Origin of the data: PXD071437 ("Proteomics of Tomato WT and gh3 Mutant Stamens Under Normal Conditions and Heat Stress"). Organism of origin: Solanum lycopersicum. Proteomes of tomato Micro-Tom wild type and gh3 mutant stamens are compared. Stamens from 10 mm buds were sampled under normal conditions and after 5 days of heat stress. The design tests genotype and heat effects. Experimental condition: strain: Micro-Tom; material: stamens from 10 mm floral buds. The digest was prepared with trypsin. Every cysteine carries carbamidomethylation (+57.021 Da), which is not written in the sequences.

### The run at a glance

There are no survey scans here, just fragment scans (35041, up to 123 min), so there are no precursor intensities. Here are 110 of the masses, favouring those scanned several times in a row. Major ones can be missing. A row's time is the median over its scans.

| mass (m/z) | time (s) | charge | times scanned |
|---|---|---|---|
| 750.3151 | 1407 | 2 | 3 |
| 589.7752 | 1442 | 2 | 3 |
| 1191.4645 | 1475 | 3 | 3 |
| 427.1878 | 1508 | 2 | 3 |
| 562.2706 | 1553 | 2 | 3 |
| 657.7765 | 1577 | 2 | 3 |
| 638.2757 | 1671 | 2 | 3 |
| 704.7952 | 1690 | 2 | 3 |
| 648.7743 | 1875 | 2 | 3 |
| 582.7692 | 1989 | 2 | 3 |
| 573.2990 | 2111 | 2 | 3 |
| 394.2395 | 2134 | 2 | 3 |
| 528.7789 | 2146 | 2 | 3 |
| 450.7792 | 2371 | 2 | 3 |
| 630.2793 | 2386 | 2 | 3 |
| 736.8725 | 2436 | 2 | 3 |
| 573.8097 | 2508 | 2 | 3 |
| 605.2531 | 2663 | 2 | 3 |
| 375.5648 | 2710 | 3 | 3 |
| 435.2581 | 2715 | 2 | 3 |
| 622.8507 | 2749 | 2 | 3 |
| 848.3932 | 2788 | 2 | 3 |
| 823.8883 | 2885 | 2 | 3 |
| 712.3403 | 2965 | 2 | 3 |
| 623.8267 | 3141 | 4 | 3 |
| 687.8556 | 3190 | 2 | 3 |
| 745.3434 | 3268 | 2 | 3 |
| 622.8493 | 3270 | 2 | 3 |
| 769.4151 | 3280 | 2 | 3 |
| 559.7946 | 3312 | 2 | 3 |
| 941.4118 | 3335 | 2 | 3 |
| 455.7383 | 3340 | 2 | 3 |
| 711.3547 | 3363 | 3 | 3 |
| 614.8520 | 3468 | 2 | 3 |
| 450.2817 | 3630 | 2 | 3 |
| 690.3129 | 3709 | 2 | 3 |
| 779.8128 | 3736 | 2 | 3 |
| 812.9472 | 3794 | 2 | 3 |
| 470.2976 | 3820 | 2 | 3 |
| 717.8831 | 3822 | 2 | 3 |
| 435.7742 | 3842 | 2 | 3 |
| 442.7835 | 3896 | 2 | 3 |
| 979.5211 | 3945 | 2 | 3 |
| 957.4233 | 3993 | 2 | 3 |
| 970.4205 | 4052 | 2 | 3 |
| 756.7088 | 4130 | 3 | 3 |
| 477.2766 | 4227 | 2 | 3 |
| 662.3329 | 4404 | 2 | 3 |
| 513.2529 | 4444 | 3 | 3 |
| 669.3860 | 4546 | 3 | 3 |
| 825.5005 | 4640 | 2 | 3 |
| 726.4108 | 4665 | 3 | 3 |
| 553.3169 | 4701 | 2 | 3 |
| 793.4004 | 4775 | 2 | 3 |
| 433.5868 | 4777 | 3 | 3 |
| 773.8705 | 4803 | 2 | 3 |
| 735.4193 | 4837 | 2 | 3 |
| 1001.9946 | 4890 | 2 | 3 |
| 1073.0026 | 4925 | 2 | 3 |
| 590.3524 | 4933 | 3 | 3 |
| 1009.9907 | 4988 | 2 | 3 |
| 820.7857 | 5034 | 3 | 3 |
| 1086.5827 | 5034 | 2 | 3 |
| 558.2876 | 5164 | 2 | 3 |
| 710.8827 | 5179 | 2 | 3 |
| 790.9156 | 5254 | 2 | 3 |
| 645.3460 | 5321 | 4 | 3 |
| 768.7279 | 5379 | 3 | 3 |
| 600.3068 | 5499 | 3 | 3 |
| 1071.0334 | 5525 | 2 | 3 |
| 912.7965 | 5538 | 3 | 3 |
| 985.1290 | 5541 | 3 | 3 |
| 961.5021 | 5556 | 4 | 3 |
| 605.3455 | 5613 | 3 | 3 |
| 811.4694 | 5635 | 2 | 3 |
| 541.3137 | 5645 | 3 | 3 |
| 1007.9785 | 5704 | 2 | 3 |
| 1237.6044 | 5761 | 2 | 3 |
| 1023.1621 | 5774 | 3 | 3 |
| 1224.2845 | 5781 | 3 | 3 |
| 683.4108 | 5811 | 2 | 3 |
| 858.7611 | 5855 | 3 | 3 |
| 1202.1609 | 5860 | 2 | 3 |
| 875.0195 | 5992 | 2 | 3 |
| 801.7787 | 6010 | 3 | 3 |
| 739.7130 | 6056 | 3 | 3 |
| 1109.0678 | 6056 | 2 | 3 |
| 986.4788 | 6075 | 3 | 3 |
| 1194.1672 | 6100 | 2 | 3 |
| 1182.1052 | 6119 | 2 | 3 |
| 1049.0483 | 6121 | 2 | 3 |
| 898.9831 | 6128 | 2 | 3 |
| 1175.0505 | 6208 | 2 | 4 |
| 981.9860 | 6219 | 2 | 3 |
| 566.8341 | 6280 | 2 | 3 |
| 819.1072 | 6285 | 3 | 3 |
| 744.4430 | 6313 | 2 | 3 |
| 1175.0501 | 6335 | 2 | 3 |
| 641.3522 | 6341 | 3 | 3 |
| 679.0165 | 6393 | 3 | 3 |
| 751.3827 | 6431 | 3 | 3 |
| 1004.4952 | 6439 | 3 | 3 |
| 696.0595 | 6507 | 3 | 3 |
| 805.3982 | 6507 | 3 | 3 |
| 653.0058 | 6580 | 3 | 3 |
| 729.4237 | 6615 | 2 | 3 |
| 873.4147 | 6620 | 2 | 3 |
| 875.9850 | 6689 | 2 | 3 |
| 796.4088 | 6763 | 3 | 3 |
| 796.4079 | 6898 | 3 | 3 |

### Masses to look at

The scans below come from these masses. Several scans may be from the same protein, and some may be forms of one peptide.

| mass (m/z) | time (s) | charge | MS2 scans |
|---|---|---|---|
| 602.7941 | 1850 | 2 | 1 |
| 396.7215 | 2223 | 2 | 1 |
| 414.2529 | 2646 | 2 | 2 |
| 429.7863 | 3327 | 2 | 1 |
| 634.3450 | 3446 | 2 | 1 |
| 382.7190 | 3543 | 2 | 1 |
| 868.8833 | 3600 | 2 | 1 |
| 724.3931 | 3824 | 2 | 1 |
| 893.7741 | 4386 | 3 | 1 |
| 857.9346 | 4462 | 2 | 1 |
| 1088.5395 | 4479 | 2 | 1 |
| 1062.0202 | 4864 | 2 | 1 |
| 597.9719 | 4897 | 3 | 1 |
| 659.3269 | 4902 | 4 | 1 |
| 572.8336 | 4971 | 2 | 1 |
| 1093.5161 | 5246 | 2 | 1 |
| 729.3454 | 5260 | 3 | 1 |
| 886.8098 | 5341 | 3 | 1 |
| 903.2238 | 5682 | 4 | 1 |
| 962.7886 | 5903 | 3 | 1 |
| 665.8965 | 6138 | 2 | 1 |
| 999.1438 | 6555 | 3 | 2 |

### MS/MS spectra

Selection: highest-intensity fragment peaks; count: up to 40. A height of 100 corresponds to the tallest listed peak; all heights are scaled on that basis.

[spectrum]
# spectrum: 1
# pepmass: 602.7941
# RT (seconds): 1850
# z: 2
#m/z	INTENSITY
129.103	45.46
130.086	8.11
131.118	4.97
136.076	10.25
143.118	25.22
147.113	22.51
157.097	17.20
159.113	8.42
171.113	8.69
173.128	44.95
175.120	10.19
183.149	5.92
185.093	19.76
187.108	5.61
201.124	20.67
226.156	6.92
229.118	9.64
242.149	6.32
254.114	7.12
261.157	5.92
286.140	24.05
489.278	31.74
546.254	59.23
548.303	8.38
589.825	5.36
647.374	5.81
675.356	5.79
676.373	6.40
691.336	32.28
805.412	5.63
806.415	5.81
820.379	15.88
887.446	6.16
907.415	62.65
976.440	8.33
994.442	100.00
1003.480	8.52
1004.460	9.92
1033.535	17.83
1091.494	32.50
Putative IDs:
1. IPSSESDSLNR (near certain, 99%)
What each peak is:
- y9, 994.442
- y8, 907.415
- y10 2+, 546.254
- SL-CO internal, 173.128
- y10, 1091.494
- y6, 691.336
- y4, 489.278
- SL internal, 201.124
- PS internal, 185.093
- PS-CO internal, 157.097
- y7, 820.379
- y1, 175.120
- y9-H2O, 976.440
- a2, 183.149

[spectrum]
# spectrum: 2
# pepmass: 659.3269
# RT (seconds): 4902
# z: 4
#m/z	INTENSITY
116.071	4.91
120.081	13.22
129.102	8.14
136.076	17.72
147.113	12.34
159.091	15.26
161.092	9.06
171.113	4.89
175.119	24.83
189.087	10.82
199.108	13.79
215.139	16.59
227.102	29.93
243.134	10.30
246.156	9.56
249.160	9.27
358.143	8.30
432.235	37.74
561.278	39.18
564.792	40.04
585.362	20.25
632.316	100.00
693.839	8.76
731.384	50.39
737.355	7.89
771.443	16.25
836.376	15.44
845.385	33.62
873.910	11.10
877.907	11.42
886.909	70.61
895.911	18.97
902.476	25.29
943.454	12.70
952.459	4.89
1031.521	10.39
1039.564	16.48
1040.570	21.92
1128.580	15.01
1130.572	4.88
Putative IDs:
1. EILEELEHHQQSTDTLVAEWAR (near certain, 99%)
What each peak is:
- y5, 632.316
- b15-H2O 2+, 886.909
- y6, 731.384
- y4, 561.278
- y3, 432.235
- b14 2+, 845.385
- y1, 175.119
- b15 2+, 895.911
- a2, 215.139
- imm(W), 159.091
- b16-H2O 2+, 943.454
- ST internal, 189.087
- b2, 243.134
- y2, 246.156
- ST-CO internal, 161.092
- b11 2+, 693.839
- b12 2+, 737.355
- VA internal, 171.113
- b16 2+, 952.459

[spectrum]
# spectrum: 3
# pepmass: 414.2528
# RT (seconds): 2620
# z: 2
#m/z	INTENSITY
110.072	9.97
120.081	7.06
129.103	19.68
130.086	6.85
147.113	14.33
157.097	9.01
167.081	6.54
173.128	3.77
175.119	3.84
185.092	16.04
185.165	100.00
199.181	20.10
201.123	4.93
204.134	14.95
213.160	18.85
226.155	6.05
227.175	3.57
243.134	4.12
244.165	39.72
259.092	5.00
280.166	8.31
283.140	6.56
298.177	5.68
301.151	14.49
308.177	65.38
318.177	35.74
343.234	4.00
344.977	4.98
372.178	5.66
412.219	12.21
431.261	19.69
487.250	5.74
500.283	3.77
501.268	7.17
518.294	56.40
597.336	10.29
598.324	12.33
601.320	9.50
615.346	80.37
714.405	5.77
Putative IDs:
1. VLPSLNGK (near certain, 99%)
What each peak is:
- a2, 185.165
- y6, 615.346
- y6 2+, 308.177
- y5, 518.294
- y3, 318.177
- y4, 431.261
- y1-H2O, 129.103
- b2, 213.160
- PS internal, 185.092
- y2, 204.134
- y3-NH3, 301.151
- y1, 147.113
- y6-NH3, 598.324
- PSLN internal, 412.219
- y6-H2O, 597.336
- PS-CO internal, 157.097
- LPS-H2O internal, 280.166
- y5-NH3, 501.268
- y1-NH3, 130.086
- PS-H2O internal, 167.081
- LPS internal, 298.177
- SL internal, 201.123
- SL-CO internal, 173.128
- y5-H2O, 500.283

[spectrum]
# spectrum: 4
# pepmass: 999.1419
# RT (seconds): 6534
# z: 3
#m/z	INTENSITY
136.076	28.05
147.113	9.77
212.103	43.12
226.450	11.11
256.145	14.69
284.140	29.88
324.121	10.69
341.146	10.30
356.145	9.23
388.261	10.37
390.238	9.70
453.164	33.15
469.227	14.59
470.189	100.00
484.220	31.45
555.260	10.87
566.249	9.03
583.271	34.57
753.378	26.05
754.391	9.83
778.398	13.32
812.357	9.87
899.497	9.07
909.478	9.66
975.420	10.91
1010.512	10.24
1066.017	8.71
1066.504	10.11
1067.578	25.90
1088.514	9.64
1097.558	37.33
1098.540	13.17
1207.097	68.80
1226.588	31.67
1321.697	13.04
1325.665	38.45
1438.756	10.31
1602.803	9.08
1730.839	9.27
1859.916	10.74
Putative IDs:
1. NPEEIPWAEAGAEYIVESTGVFTDKDK (near certain, 99%)
What each peak is:
- b4, 470.189
- y22 2+, 1207.097
- b2, 212.103
- y12, 1325.665
- y10, 1097.558
- b5, 583.271
- b4-NH3, 453.164
- y11, 1226.588
- PWAE internal, 484.220
- PW internal, 284.140
- imm(Y), 136.076
- y6, 753.378
- PW-CO internal, 256.145
- PEEI internal, 469.227
- PWAEA internal, 555.260
- b3-NH3, 324.121
- y13, 1438.756
- b3, 341.146
- y9, 1010.512
- b9, 1066.504
- y1, 147.113
- y3, 390.238
- y8, 909.478
- y15, 1730.839
- PEE internal, 356.145
- b5-NH3, 566.249

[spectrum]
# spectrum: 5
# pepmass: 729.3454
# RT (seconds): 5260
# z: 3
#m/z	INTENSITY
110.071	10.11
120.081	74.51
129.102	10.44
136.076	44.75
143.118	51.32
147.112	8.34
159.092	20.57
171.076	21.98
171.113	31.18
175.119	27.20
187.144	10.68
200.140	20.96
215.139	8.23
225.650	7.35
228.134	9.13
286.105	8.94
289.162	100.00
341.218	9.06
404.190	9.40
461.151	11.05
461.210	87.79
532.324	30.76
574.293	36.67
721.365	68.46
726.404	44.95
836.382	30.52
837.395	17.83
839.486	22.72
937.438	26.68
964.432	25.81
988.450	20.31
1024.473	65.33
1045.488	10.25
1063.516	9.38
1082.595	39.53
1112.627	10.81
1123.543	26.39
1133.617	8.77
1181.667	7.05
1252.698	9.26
Putative IDs:
1. GILGYTEDDVVSTDFLGDNR (near certain, 99%)
What each peak is:
- y2, 289.162
- y4, 461.210
- imm(F), 120.081
- y6, 721.365
- y9, 1024.473
- a2, 143.118
- imm(Y), 136.076
- y5, 574.293
- b2, 171.113
- y7, 836.382
- y1, 175.119
- y8, 937.438
- y10, 1123.543
- b9, 964.432
- TEDD internal, 461.151
- b10-H2O, 1045.488
- y3, 404.190
- b4, 341.218

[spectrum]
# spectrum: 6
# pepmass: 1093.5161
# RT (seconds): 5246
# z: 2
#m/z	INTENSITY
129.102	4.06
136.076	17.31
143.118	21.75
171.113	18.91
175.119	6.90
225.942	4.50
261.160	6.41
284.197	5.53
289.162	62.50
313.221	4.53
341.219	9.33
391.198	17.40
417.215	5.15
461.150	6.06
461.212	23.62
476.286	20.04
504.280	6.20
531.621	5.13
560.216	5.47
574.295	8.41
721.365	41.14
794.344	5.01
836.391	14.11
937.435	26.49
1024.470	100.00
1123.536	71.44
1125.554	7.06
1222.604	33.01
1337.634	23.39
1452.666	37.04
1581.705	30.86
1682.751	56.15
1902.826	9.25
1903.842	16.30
The same neutral mass as scan 5, at another charge and at about the same time. Recurring here: that scan's y2, y4, y5, y6, y7, y8, y9 and y10.
Putative IDs:
1. GILGYTEDDVVSTDFLGDNR (near certain, 99%)
What each peak is:
- y9, 1024.470
- y10, 1123.536
- y2, 289.162
- y15, 1682.751
- y6, 721.365
- y13, 1452.666
- y11, 1222.604
- y14, 1581.705
- y8, 937.435
- y4, 461.212
- y12, 1337.634
- a2, 143.118
- a5, 476.286
- b2, 171.113
- imm(Y), 136.076
- y17 isotope, 1903.842
- y7, 836.391
- b4, 341.219
- y17, 1902.826
- y5, 574.295
- y1, 175.119
- FL internal, 261.160
- b5, 504.280
- TEDD internal, 461.150
- b3, 284.197
- a4, 313.221

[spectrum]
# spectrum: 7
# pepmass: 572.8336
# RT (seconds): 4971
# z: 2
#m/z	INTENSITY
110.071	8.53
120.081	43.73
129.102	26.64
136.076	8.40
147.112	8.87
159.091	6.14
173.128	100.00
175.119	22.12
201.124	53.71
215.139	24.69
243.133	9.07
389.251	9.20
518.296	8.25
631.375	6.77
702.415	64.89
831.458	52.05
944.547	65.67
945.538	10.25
Putative IDs:
1. TVLEALETLR (near certain, 99%)
What each peak is:
- a2, 173.128
- y8, 944.547
- y6, 702.415
- b2, 201.124
- y7, 831.458
- TL internal, 215.139
- y1, 175.119
- y3, 389.251
- LE internal, 243.133
- y4, 518.296
- y5, 631.375

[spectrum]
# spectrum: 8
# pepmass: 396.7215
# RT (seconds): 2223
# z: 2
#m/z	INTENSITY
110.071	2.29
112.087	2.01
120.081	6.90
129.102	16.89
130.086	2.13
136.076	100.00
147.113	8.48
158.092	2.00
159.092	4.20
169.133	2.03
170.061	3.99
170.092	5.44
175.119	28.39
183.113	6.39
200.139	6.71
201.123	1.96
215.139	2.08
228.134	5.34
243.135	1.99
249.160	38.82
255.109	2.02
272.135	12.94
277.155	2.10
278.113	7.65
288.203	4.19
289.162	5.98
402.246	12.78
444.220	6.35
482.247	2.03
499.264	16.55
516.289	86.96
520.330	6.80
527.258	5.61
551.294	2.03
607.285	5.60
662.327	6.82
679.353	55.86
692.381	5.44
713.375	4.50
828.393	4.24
Putative IDs:
1. LYNLGGR (near certain, 99%)
What each peak is:
- imm(Y), 136.076
- y5, 516.289
- y6, 679.353
- a2, 249.160
- y1, 175.119
- y5-NH3, 499.264
- y3-NH3, 272.135
- y4, 402.246
- YN internal, 278.113
- y6-NH3, 662.327
- NL-CO internal, 200.139
- y3, 289.162
- NL internal, 228.134
- b2, 277.155
- imm(R-NH3), 112.087
- y1-NH3, 158.092

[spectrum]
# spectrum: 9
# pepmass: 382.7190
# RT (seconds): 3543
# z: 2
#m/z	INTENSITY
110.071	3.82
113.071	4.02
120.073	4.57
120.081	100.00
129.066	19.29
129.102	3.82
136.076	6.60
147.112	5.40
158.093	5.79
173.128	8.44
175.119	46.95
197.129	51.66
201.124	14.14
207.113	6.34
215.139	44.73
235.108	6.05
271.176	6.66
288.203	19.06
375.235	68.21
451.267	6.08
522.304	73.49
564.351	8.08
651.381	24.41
Putative IDs: no peptide assigned

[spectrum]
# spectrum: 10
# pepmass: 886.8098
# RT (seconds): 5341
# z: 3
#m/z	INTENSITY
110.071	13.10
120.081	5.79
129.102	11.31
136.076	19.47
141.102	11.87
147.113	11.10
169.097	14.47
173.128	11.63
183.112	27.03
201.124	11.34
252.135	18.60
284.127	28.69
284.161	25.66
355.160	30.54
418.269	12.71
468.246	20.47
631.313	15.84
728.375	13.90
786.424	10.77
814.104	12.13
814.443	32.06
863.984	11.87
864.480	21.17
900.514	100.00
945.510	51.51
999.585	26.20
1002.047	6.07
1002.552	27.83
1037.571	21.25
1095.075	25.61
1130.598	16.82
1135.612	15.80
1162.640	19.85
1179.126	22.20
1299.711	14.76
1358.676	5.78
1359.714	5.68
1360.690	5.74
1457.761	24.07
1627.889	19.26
Putative IDs:
1. ISTPADALYVGLGTHYVPSANLGTLK (near certain, 99%)
What each peak is:
- y9, 900.514
- y18 2+, 945.510
- y16 2+, 814.443
- PADA internal, 355.160
- b2-H2O, 183.112
- y10, 999.585
- b3-H2O, 284.161
- y21 2+, 1095.075
- y14, 1457.761
- y23 2+, 1179.126
- y20 2+, 1037.571
- y17 2+ isotope, 864.480
- PADAL internal, 468.246
- y11, 1162.640
- imm(Y), 136.076
- y16, 1627.889
- y22 2+, 1130.598
- PADALY internal, 631.313
- y12, 1299.711
- PA internal, 169.097
- imm(H), 110.071
- y4, 418.269
- y17 2+, 863.984
- PA-CO internal, 141.102
- a2, 173.128
- b2, 201.124
- y1-H2O, 129.102
- y1, 147.113
- y8-NH3, 786.424
- y19 2+, 1002.047
- b14, 1359.714

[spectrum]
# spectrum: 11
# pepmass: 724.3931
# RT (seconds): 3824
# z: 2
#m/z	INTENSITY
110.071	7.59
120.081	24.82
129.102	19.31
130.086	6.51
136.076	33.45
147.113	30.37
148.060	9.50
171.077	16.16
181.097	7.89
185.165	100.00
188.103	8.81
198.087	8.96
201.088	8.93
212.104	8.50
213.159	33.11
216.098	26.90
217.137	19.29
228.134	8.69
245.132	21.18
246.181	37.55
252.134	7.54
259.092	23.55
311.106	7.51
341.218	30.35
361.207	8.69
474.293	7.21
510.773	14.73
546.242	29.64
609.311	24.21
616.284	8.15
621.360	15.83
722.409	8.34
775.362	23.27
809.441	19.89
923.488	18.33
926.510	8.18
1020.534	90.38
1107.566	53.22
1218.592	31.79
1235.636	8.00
Putative IDs:
1. LVQSPNSTFLDVK (near certain, 99%)
What each peak is:
- a2, 185.165
- y9, 1020.534
- y10, 1107.566
- y2, 246.181
- b2, 213.159
- y11-NH3, 1218.592
- y1, 147.113
- b3, 341.218
- QS internal, 216.098
- imm(F), 120.081
- y11-H2O 2+, 609.311
- y7, 809.441
- y1-H2O, 129.102
- y8, 923.488
- y5, 621.360
- y9 2+, 510.773
- QS-H2O internal, 198.087
- QS-CO internal, 188.103
- VQ internal, 228.134
- y3, 361.207
- PN internal, 212.104
- y6, 722.409
- y11, 1235.636
- y4, 474.293
- y1-NH3, 130.086

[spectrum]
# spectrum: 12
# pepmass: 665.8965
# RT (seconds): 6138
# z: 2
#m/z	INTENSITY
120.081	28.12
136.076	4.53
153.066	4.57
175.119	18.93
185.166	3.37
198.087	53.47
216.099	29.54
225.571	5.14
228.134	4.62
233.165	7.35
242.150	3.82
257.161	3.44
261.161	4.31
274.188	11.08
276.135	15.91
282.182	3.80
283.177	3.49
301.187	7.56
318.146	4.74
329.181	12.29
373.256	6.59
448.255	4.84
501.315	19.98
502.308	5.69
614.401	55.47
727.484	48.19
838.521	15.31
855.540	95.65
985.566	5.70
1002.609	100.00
Putative IDs:
1. GSALFQILQVVR (near certain, 99%)
What each peak is:
- y8, 1002.609
- y7, 855.540
- y5, 614.401
- b3-H2O, 198.087
- y6, 727.484
- b3, 216.099
- imm(F), 120.081
- y4, 501.315
- y1, 175.119
- FQ internal, 276.135
- y7-NH3, 838.521
- b4, 329.181
- y2, 274.188
- a4, 301.187
- LF-CO internal, 233.165
- y3, 373.256
- QV internal, 228.134
- LF internal, 261.161
- QI internal, 242.150
- y2-NH3, 257.161

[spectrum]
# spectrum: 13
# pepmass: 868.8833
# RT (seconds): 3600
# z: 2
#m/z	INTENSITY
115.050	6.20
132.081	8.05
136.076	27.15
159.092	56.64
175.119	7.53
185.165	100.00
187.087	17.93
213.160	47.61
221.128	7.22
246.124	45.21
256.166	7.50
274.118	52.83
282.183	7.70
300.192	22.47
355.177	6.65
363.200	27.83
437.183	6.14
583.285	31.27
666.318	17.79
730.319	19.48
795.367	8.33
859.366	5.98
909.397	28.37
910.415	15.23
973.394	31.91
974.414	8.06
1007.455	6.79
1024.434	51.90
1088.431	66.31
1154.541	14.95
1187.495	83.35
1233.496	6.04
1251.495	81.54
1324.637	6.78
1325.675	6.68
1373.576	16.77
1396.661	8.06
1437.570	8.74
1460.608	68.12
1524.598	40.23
Putative IDs:
1. LVSWYDNEM(ox)GYSTR (near certain, 99%)
What each peak is:
- a2, 185.165
- y10-CH4SO, 1187.495
- y10, 1251.495
- y12-CH4SO, 1460.608
- y9, 1088.431
- imm(W), 159.092
- SW internal, 274.118
- y9-CH4SO, 1024.434
- b2, 213.160
- SW-CO internal, 246.124
- y12, 1524.598
- y5, 583.285
- y3, 363.200
- imm(Y), 136.076
- b3, 300.192
- y6, 730.319
- y6-CH4SO, 666.318
- y11-CH4SO, 1373.576
- y11, 1437.570
- y7-CH4SO, 795.367
- b3-H2O, 282.183
- y1, 175.119
- b8, 1007.455
- SWY internal, 437.183
- y10-H2O, 1233.496
- y7, 859.366

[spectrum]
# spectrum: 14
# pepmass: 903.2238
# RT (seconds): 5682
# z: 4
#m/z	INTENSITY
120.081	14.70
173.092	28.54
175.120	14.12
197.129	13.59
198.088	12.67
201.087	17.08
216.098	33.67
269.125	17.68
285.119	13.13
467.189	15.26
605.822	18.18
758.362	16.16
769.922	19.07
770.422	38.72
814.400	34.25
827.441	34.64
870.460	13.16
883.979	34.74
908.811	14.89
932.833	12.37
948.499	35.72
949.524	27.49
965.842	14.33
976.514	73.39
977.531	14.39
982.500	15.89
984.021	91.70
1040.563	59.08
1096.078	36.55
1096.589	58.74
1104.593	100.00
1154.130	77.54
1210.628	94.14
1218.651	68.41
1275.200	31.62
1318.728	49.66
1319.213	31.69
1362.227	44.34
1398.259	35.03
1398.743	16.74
Putative IDs:
1. EASQSVLTASSLEVQLAELDSLKPHPYGTLQAAR (near certain, 99%)
What each peak is:
- y20 2+, 1104.593
- y11, 1210.628
- y18 2+, 984.021
- y21 2+, 1154.130
- y9, 976.514
- y22 2+, 1218.651
- y19 2+, 1040.563
- y20-NH3 2+ isotope, 1096.589
- y24 2+, 1318.728
- y25 2+, 1362.227
- y20-NH3 2+, 1096.078
- y17 2+, 948.499
- y16 2+, 883.979
- y15 2+, 827.441
- SQ internal, 216.098
- y23 2+, 1275.200
- a2, 173.092
- y14 2+, 769.922
- y11 2+, 605.822
- b2, 201.087
- y27 3+, 965.842
- y1, 175.120
- SQ-H2O internal, 198.088

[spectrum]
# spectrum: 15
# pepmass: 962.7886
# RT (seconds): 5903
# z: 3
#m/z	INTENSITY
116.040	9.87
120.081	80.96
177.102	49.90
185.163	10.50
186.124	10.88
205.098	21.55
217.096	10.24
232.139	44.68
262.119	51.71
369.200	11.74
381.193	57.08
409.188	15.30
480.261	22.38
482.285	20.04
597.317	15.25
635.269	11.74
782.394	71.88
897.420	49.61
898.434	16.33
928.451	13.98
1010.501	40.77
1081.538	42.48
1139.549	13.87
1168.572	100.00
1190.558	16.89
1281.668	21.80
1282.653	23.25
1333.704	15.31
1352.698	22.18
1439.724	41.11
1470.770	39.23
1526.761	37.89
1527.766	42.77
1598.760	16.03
Putative IDs:
1. GFGFVTYTSAEEASSALSALDGQDLHGR (near certain, 99%)
What each peak is:
- y11, 1168.572
- imm(F), 120.081
- y7, 782.394
- a4, 381.193
- b3, 262.119
- a2, 177.102
- y8, 897.420
- y2, 232.139
- y15 isotope, 1527.766
- y10, 1081.538
- y14, 1439.724
- y9, 1010.501
- y15, 1526.761
- y13, 1352.698
- y12, 1281.668
- b2, 205.098
- y4, 482.285
- b4, 409.188
- y5, 597.317
- y18 2+, 928.451
- y22 2+, 1139.549
- y3, 369.200

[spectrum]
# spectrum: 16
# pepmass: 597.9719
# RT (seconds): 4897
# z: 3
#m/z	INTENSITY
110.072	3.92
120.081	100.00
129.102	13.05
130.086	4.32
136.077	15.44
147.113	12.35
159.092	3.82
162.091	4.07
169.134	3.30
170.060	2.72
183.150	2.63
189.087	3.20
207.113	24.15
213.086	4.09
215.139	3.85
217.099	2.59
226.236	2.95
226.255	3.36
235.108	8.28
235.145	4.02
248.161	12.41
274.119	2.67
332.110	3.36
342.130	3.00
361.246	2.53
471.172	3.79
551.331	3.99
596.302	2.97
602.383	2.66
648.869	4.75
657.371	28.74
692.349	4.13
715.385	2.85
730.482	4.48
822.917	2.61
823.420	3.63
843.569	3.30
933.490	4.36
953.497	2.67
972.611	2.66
Putative IDs:
1. FSEDPDEEIKQLLTK (near certain, 99%)
What each peak is:
- imm(F), 120.081
- y11 2+, 657.371
- a2, 207.113
- y1-H2O, 129.102
- y2, 248.161
- y1, 147.113
- b2, 235.108
- y6, 730.482
- y1-NH3, 130.086
- DP internal, 213.086
- y9 2+, 551.331
- LT internal, 215.139
- PDEE internal, 471.172
- y14 2+ isotope, 823.420
- SED internal, 332.110
- y7, 843.569
- EDP internal, 342.130
- y5, 602.383
- y8, 972.611
- y14 2+, 822.917
- b2-H2O, 217.099
- y3, 361.246

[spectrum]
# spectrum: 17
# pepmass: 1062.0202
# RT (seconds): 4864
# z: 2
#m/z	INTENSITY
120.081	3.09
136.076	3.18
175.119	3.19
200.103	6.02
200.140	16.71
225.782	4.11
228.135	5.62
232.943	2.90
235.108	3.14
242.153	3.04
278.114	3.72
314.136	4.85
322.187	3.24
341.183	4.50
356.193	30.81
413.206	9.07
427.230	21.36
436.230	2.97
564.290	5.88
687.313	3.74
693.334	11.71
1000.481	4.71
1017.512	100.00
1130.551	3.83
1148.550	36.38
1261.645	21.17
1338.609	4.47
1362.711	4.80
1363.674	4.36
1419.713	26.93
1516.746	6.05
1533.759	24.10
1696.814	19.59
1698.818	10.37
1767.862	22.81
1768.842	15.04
Putative IDs:
1. NLQAYNGTLMPNIEQNFR (near certain, 99%)
What each peak is:
- y8, 1017.512
- y9, 1148.550
- b3, 356.193
- y12, 1419.713
- y13, 1533.759
- y15, 1767.862
- b4, 427.230
- y10, 1261.645
- y14, 1696.814
- a2, 200.140
- y5, 693.334
- QA internal, 200.103
- y4, 564.290
- b2, 228.135
- y8-NH3, 1000.481
- y9-H2O, 1130.551
- b6-NH3, 687.313
- YN internal, 278.114
- y2, 322.187
- y1, 175.119
- imm(Y), 136.076
- AY internal, 235.108
- imm(F), 120.081
- y3, 436.230

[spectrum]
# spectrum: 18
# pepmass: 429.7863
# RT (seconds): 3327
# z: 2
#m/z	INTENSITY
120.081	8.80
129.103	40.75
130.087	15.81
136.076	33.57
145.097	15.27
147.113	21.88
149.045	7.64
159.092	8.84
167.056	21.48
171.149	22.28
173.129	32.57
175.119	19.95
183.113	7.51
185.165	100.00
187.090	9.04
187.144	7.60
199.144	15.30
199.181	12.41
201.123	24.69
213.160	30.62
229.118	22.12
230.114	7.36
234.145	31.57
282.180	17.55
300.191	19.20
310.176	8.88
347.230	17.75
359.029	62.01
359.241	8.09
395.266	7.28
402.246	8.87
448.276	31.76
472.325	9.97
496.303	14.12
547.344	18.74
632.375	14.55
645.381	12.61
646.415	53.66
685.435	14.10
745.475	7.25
Putative IDs:
1. LVVVTLSK (near certain, 99%)
What each peak is:
- a2, 185.165
- y6, 646.415
- y1-H2O, 129.103
- y4, 448.276
- y2, 234.145
- b2, 213.160
- y1, 147.113
- VVT internal, 300.191
- y5, 547.344
- y3, 347.230
- VVT-H2O internal, 282.180
- y1-NH3, 130.087
- y7, 745.475

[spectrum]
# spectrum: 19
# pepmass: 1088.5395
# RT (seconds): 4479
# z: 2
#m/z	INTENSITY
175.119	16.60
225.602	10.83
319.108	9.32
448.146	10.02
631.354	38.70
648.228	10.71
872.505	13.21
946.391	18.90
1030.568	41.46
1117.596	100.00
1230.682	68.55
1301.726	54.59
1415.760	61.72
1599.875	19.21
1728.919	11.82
Putative IDs:
1. SCAEEALNALSGTQLGGQTIR (near certain, 99%)
What each peak is:
- y11, 1117.596
- y12, 1230.682
- y14, 1415.760
- y13, 1301.726
- y10, 1030.568
- y6, 631.354
- y16, 1599.875
- b9, 946.391
- y1, 175.119
- y8, 872.505
- y17, 1728.919
- b6, 648.228
- b4, 448.146
- b3, 319.108

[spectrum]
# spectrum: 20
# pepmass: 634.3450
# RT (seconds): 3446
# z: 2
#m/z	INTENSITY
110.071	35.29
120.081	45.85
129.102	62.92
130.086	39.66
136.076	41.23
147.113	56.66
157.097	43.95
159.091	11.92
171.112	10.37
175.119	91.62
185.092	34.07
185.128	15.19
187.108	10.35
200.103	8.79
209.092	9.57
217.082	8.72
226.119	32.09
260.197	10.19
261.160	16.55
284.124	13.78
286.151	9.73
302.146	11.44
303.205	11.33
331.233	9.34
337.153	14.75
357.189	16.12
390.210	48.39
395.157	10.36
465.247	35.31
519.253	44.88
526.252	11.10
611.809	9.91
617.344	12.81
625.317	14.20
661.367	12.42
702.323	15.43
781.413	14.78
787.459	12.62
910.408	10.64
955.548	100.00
Putative IDs:
1. SPQPADIEVAIK (likely, 80%)
What each peak is:
- y9, 955.548
- y1-H2O, 129.102
- y1, 147.113
- a2, 157.097
- y1-NH3, 130.086
- b2, 185.092
- PADIEV internal, 625.317
- PAD internal, 284.124
- y7, 787.459
- PADIE internal, 526.252
- y2, 260.197
- y3, 331.233

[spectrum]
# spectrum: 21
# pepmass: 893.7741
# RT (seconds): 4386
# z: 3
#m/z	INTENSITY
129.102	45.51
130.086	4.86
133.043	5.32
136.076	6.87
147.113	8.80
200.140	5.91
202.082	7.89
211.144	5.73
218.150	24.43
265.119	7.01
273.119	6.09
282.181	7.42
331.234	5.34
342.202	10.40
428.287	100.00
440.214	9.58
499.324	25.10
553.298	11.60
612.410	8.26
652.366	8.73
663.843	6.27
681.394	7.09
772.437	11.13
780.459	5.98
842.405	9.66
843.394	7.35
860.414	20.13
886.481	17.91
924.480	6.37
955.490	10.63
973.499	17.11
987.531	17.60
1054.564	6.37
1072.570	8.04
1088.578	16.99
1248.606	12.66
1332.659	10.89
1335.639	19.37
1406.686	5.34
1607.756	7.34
Putative IDs:
1. EYKPDLNIVSNASCTTNCLAPLAK (near certain, 99%)
What each peak is:
- y4, 428.287
- y1-H2O, 129.102
- y5, 499.324
- y2, 218.150
- b7, 860.414
- y12, 1335.639
- y8, 886.481
- y9, 987.531
- b8, 973.499
- y10, 1088.578
- y11, 1248.606
- PDLNI internal, 553.298
- y7, 772.437
- b8-H2O, 955.490
- b7-H2O, 842.405
- PDLN internal, 440.214
- y1, 147.113
- PDLNIV internal, 652.366
- y6, 612.410
- b9, 1072.570
- SN internal, 202.082
- LAP internal, 282.181
- b7-NH3, 843.394
- y15, 1607.756
- a2, 265.119
- imm(Y), 136.076
- b9-H2O, 1054.564
- b12-H2O 2+, 663.843
- SNA internal, 273.119
- y2-H2O, 200.140
- PL internal, 211.144
- y13, 1406.686
- y3, 331.234
- imm(C(cam)), 133.043
- y1-NH3, 130.086

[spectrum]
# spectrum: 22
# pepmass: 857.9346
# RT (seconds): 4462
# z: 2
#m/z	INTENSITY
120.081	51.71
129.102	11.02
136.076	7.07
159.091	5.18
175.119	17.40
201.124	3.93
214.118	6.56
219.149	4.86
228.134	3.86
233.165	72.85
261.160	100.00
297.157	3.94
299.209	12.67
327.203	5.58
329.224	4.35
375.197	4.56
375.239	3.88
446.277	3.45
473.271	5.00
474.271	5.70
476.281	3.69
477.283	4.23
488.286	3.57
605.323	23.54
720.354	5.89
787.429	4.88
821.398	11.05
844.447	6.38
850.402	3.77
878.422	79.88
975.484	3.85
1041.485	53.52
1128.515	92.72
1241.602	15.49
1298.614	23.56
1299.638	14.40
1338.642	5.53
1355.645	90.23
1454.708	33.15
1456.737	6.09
Putative IDs:
1. LFVGGLSYGTDETSLR (near certain, 99%)
What each peak is:
- b2, 261.160
- y10, 1128.515
- y13, 1355.645
- y8, 878.422
- a2, 233.165
- y9, 1041.485
- imm(F), 120.081
- y14, 1454.708
- y12, 1298.614
- y5, 605.323
- y1, 175.119
- y11, 1241.602
- y7, 821.398
- imm(Y), 136.076
- VGG internal, 214.118
- y6, 720.354
- b5, 474.271
- VGGL internal, 327.203
- LS internal, 201.124
- y3, 375.239
- GGL internal, 228.134
- y4, 476.281
- a5, 446.277

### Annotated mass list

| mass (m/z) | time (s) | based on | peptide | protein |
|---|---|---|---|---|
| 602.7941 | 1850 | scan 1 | IPSSESDSLNR | Phytocyanin domain-containing protein (A0A3Q7HHJ0) |
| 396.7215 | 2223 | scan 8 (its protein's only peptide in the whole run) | LYNLGGR | Uncharacterized protein (A0A3Q7IVX0) (rests on one peptide) |
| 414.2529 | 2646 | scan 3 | VLPSLNGK | Glyceraldehyde-3-phosphate dehydrogenase (A0A3Q7HUQ3) |
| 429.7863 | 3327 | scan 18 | LVVVTLSK | Phytocyanin domain-containing protein (A0A3Q7HHJ0) |
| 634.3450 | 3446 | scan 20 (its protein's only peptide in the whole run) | SPQPADIEVAIK (uncertain) | Tyrosine specific protein phosphatases domain-containing protein (A0A3Q7GQ59), if the peptide is right (rests on one peptide) |
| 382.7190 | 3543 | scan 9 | unlabelled | - |
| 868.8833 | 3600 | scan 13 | LVSWYDNEM(ox)GYSTR | Glyceraldehyde-3-phosphate dehydrogenase (A0A3Q7HUQ3) |
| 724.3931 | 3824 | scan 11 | LVQSPNSTFLDVK | 40S ribosomal protein S27 (A0A3Q7GX32) |
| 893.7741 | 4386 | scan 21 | EYKPDLNIVSNASCTTNCLAPLAK | Glyceraldehyde-3-phosphate dehydrogenase (A0A3Q7HUQ3) |
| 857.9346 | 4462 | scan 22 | LFVGGLSYGTDETSLR | ORRM4 |
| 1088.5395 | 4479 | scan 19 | SCAEEALNALSGTQLGGQTIR | RRM domain-containing protein (A0A3Q7I9D6) |
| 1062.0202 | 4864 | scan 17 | NLQAYNGTLMPNIEQNFR | RRM domain-containing protein (A0A3Q7I9D6) |
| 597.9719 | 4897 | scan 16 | FSEDPDEEIKQLLTK | 3-hydroxyisobutyryl-CoA hydrolase (A0A3Q7GEV3) |
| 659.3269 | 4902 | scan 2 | EILEELEHHQQSTDTLVAEWAR | 3-hydroxyisobutyryl-CoA hydrolase (A0A3Q7GEV3) |
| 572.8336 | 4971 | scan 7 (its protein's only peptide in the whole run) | TVLEALETLR | Small ribosomal subunit protein bS20c (A0A3Q7HGV5) (rests on one peptide) |
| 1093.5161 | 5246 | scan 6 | GILGYTEDDVVSTDFLGDNR | Glyceraldehyde-3-phosphate dehydrogenase (A0A3Q7HUQ3) |
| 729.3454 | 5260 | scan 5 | GILGYTEDDVVSTDFLGDNR | Glyceraldehyde-3-phosphate dehydrogenase (A0A3Q7HUQ3) |
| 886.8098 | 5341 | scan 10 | ISTPADALYVGLGTHYVPSANLGTLK | 3-hydroxyisobutyryl-CoA hydrolase (A0A3Q7GEV3) |
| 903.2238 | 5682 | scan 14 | EASQSVLTASSLEVQLAELDSLKPHPYGTLQAAR | Peroxisomal nicotinamide adenine dinucleotide carrier (A0A3Q7GN39) |
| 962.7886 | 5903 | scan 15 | GFGFVTYTSAEEASSALSALDGQDLHGR | ORRM4 |
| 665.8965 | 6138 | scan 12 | GSALFQILQVVR | Peroxisomal nicotinamide adenine dinucleotide carrier (A0A3Q7GN39) |
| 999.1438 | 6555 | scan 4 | NPEEIPWAEAGAEYIVESTGVFTDKDK | Glyceraldehyde-3-phosphate dehydrogenase (A0A3Q7HUQ3) |

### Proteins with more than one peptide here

- Scans 1 and 18: 2 peptides of Phytocyanin domain-containing protein (A0A3Q7HHJ0). These scans cover residues 38-48 and 123-130 of its 154 residues.
- Scans 2, 10 and 16: 3 peptides of 3-hydroxyisobutyryl-CoA hydrolase (A0A3Q7GEV3). These scans cover residues 106-131, 139-153 and 183-204 of its 293 residues.
- Scans 3, 4, 5, 6, 13 and 21: 5 peptides of Glyceraldehyde-3-phosphate dehydrogenase (LOC101255800, A0A3Q7HUQ3). These scans cover residues 83-109, 141-164, 222-229, 274-293 and 312-325 of its 337 residues.
- Scans 12 and 14: 2 peptides of Peroxisomal nicotinamide adenine dinucleotide carrier (A0A3Q7GN39). These scans cover residues 46-57 and 161-194 of its 352 residues.
- Scans 15 and 22: 2 peptides of RRM domain-containing protein (ORRM4, A0A3Q7F0L2). These scans cover residues 42-57 and 82-109 of its 252 residues.
- Scans 17 and 19: 2 peptides of RRM domain-containing protein (LOC101257903, A0A3Q7I9D6). These scans cover residues 133-150 and 320-340 of its 411 residues.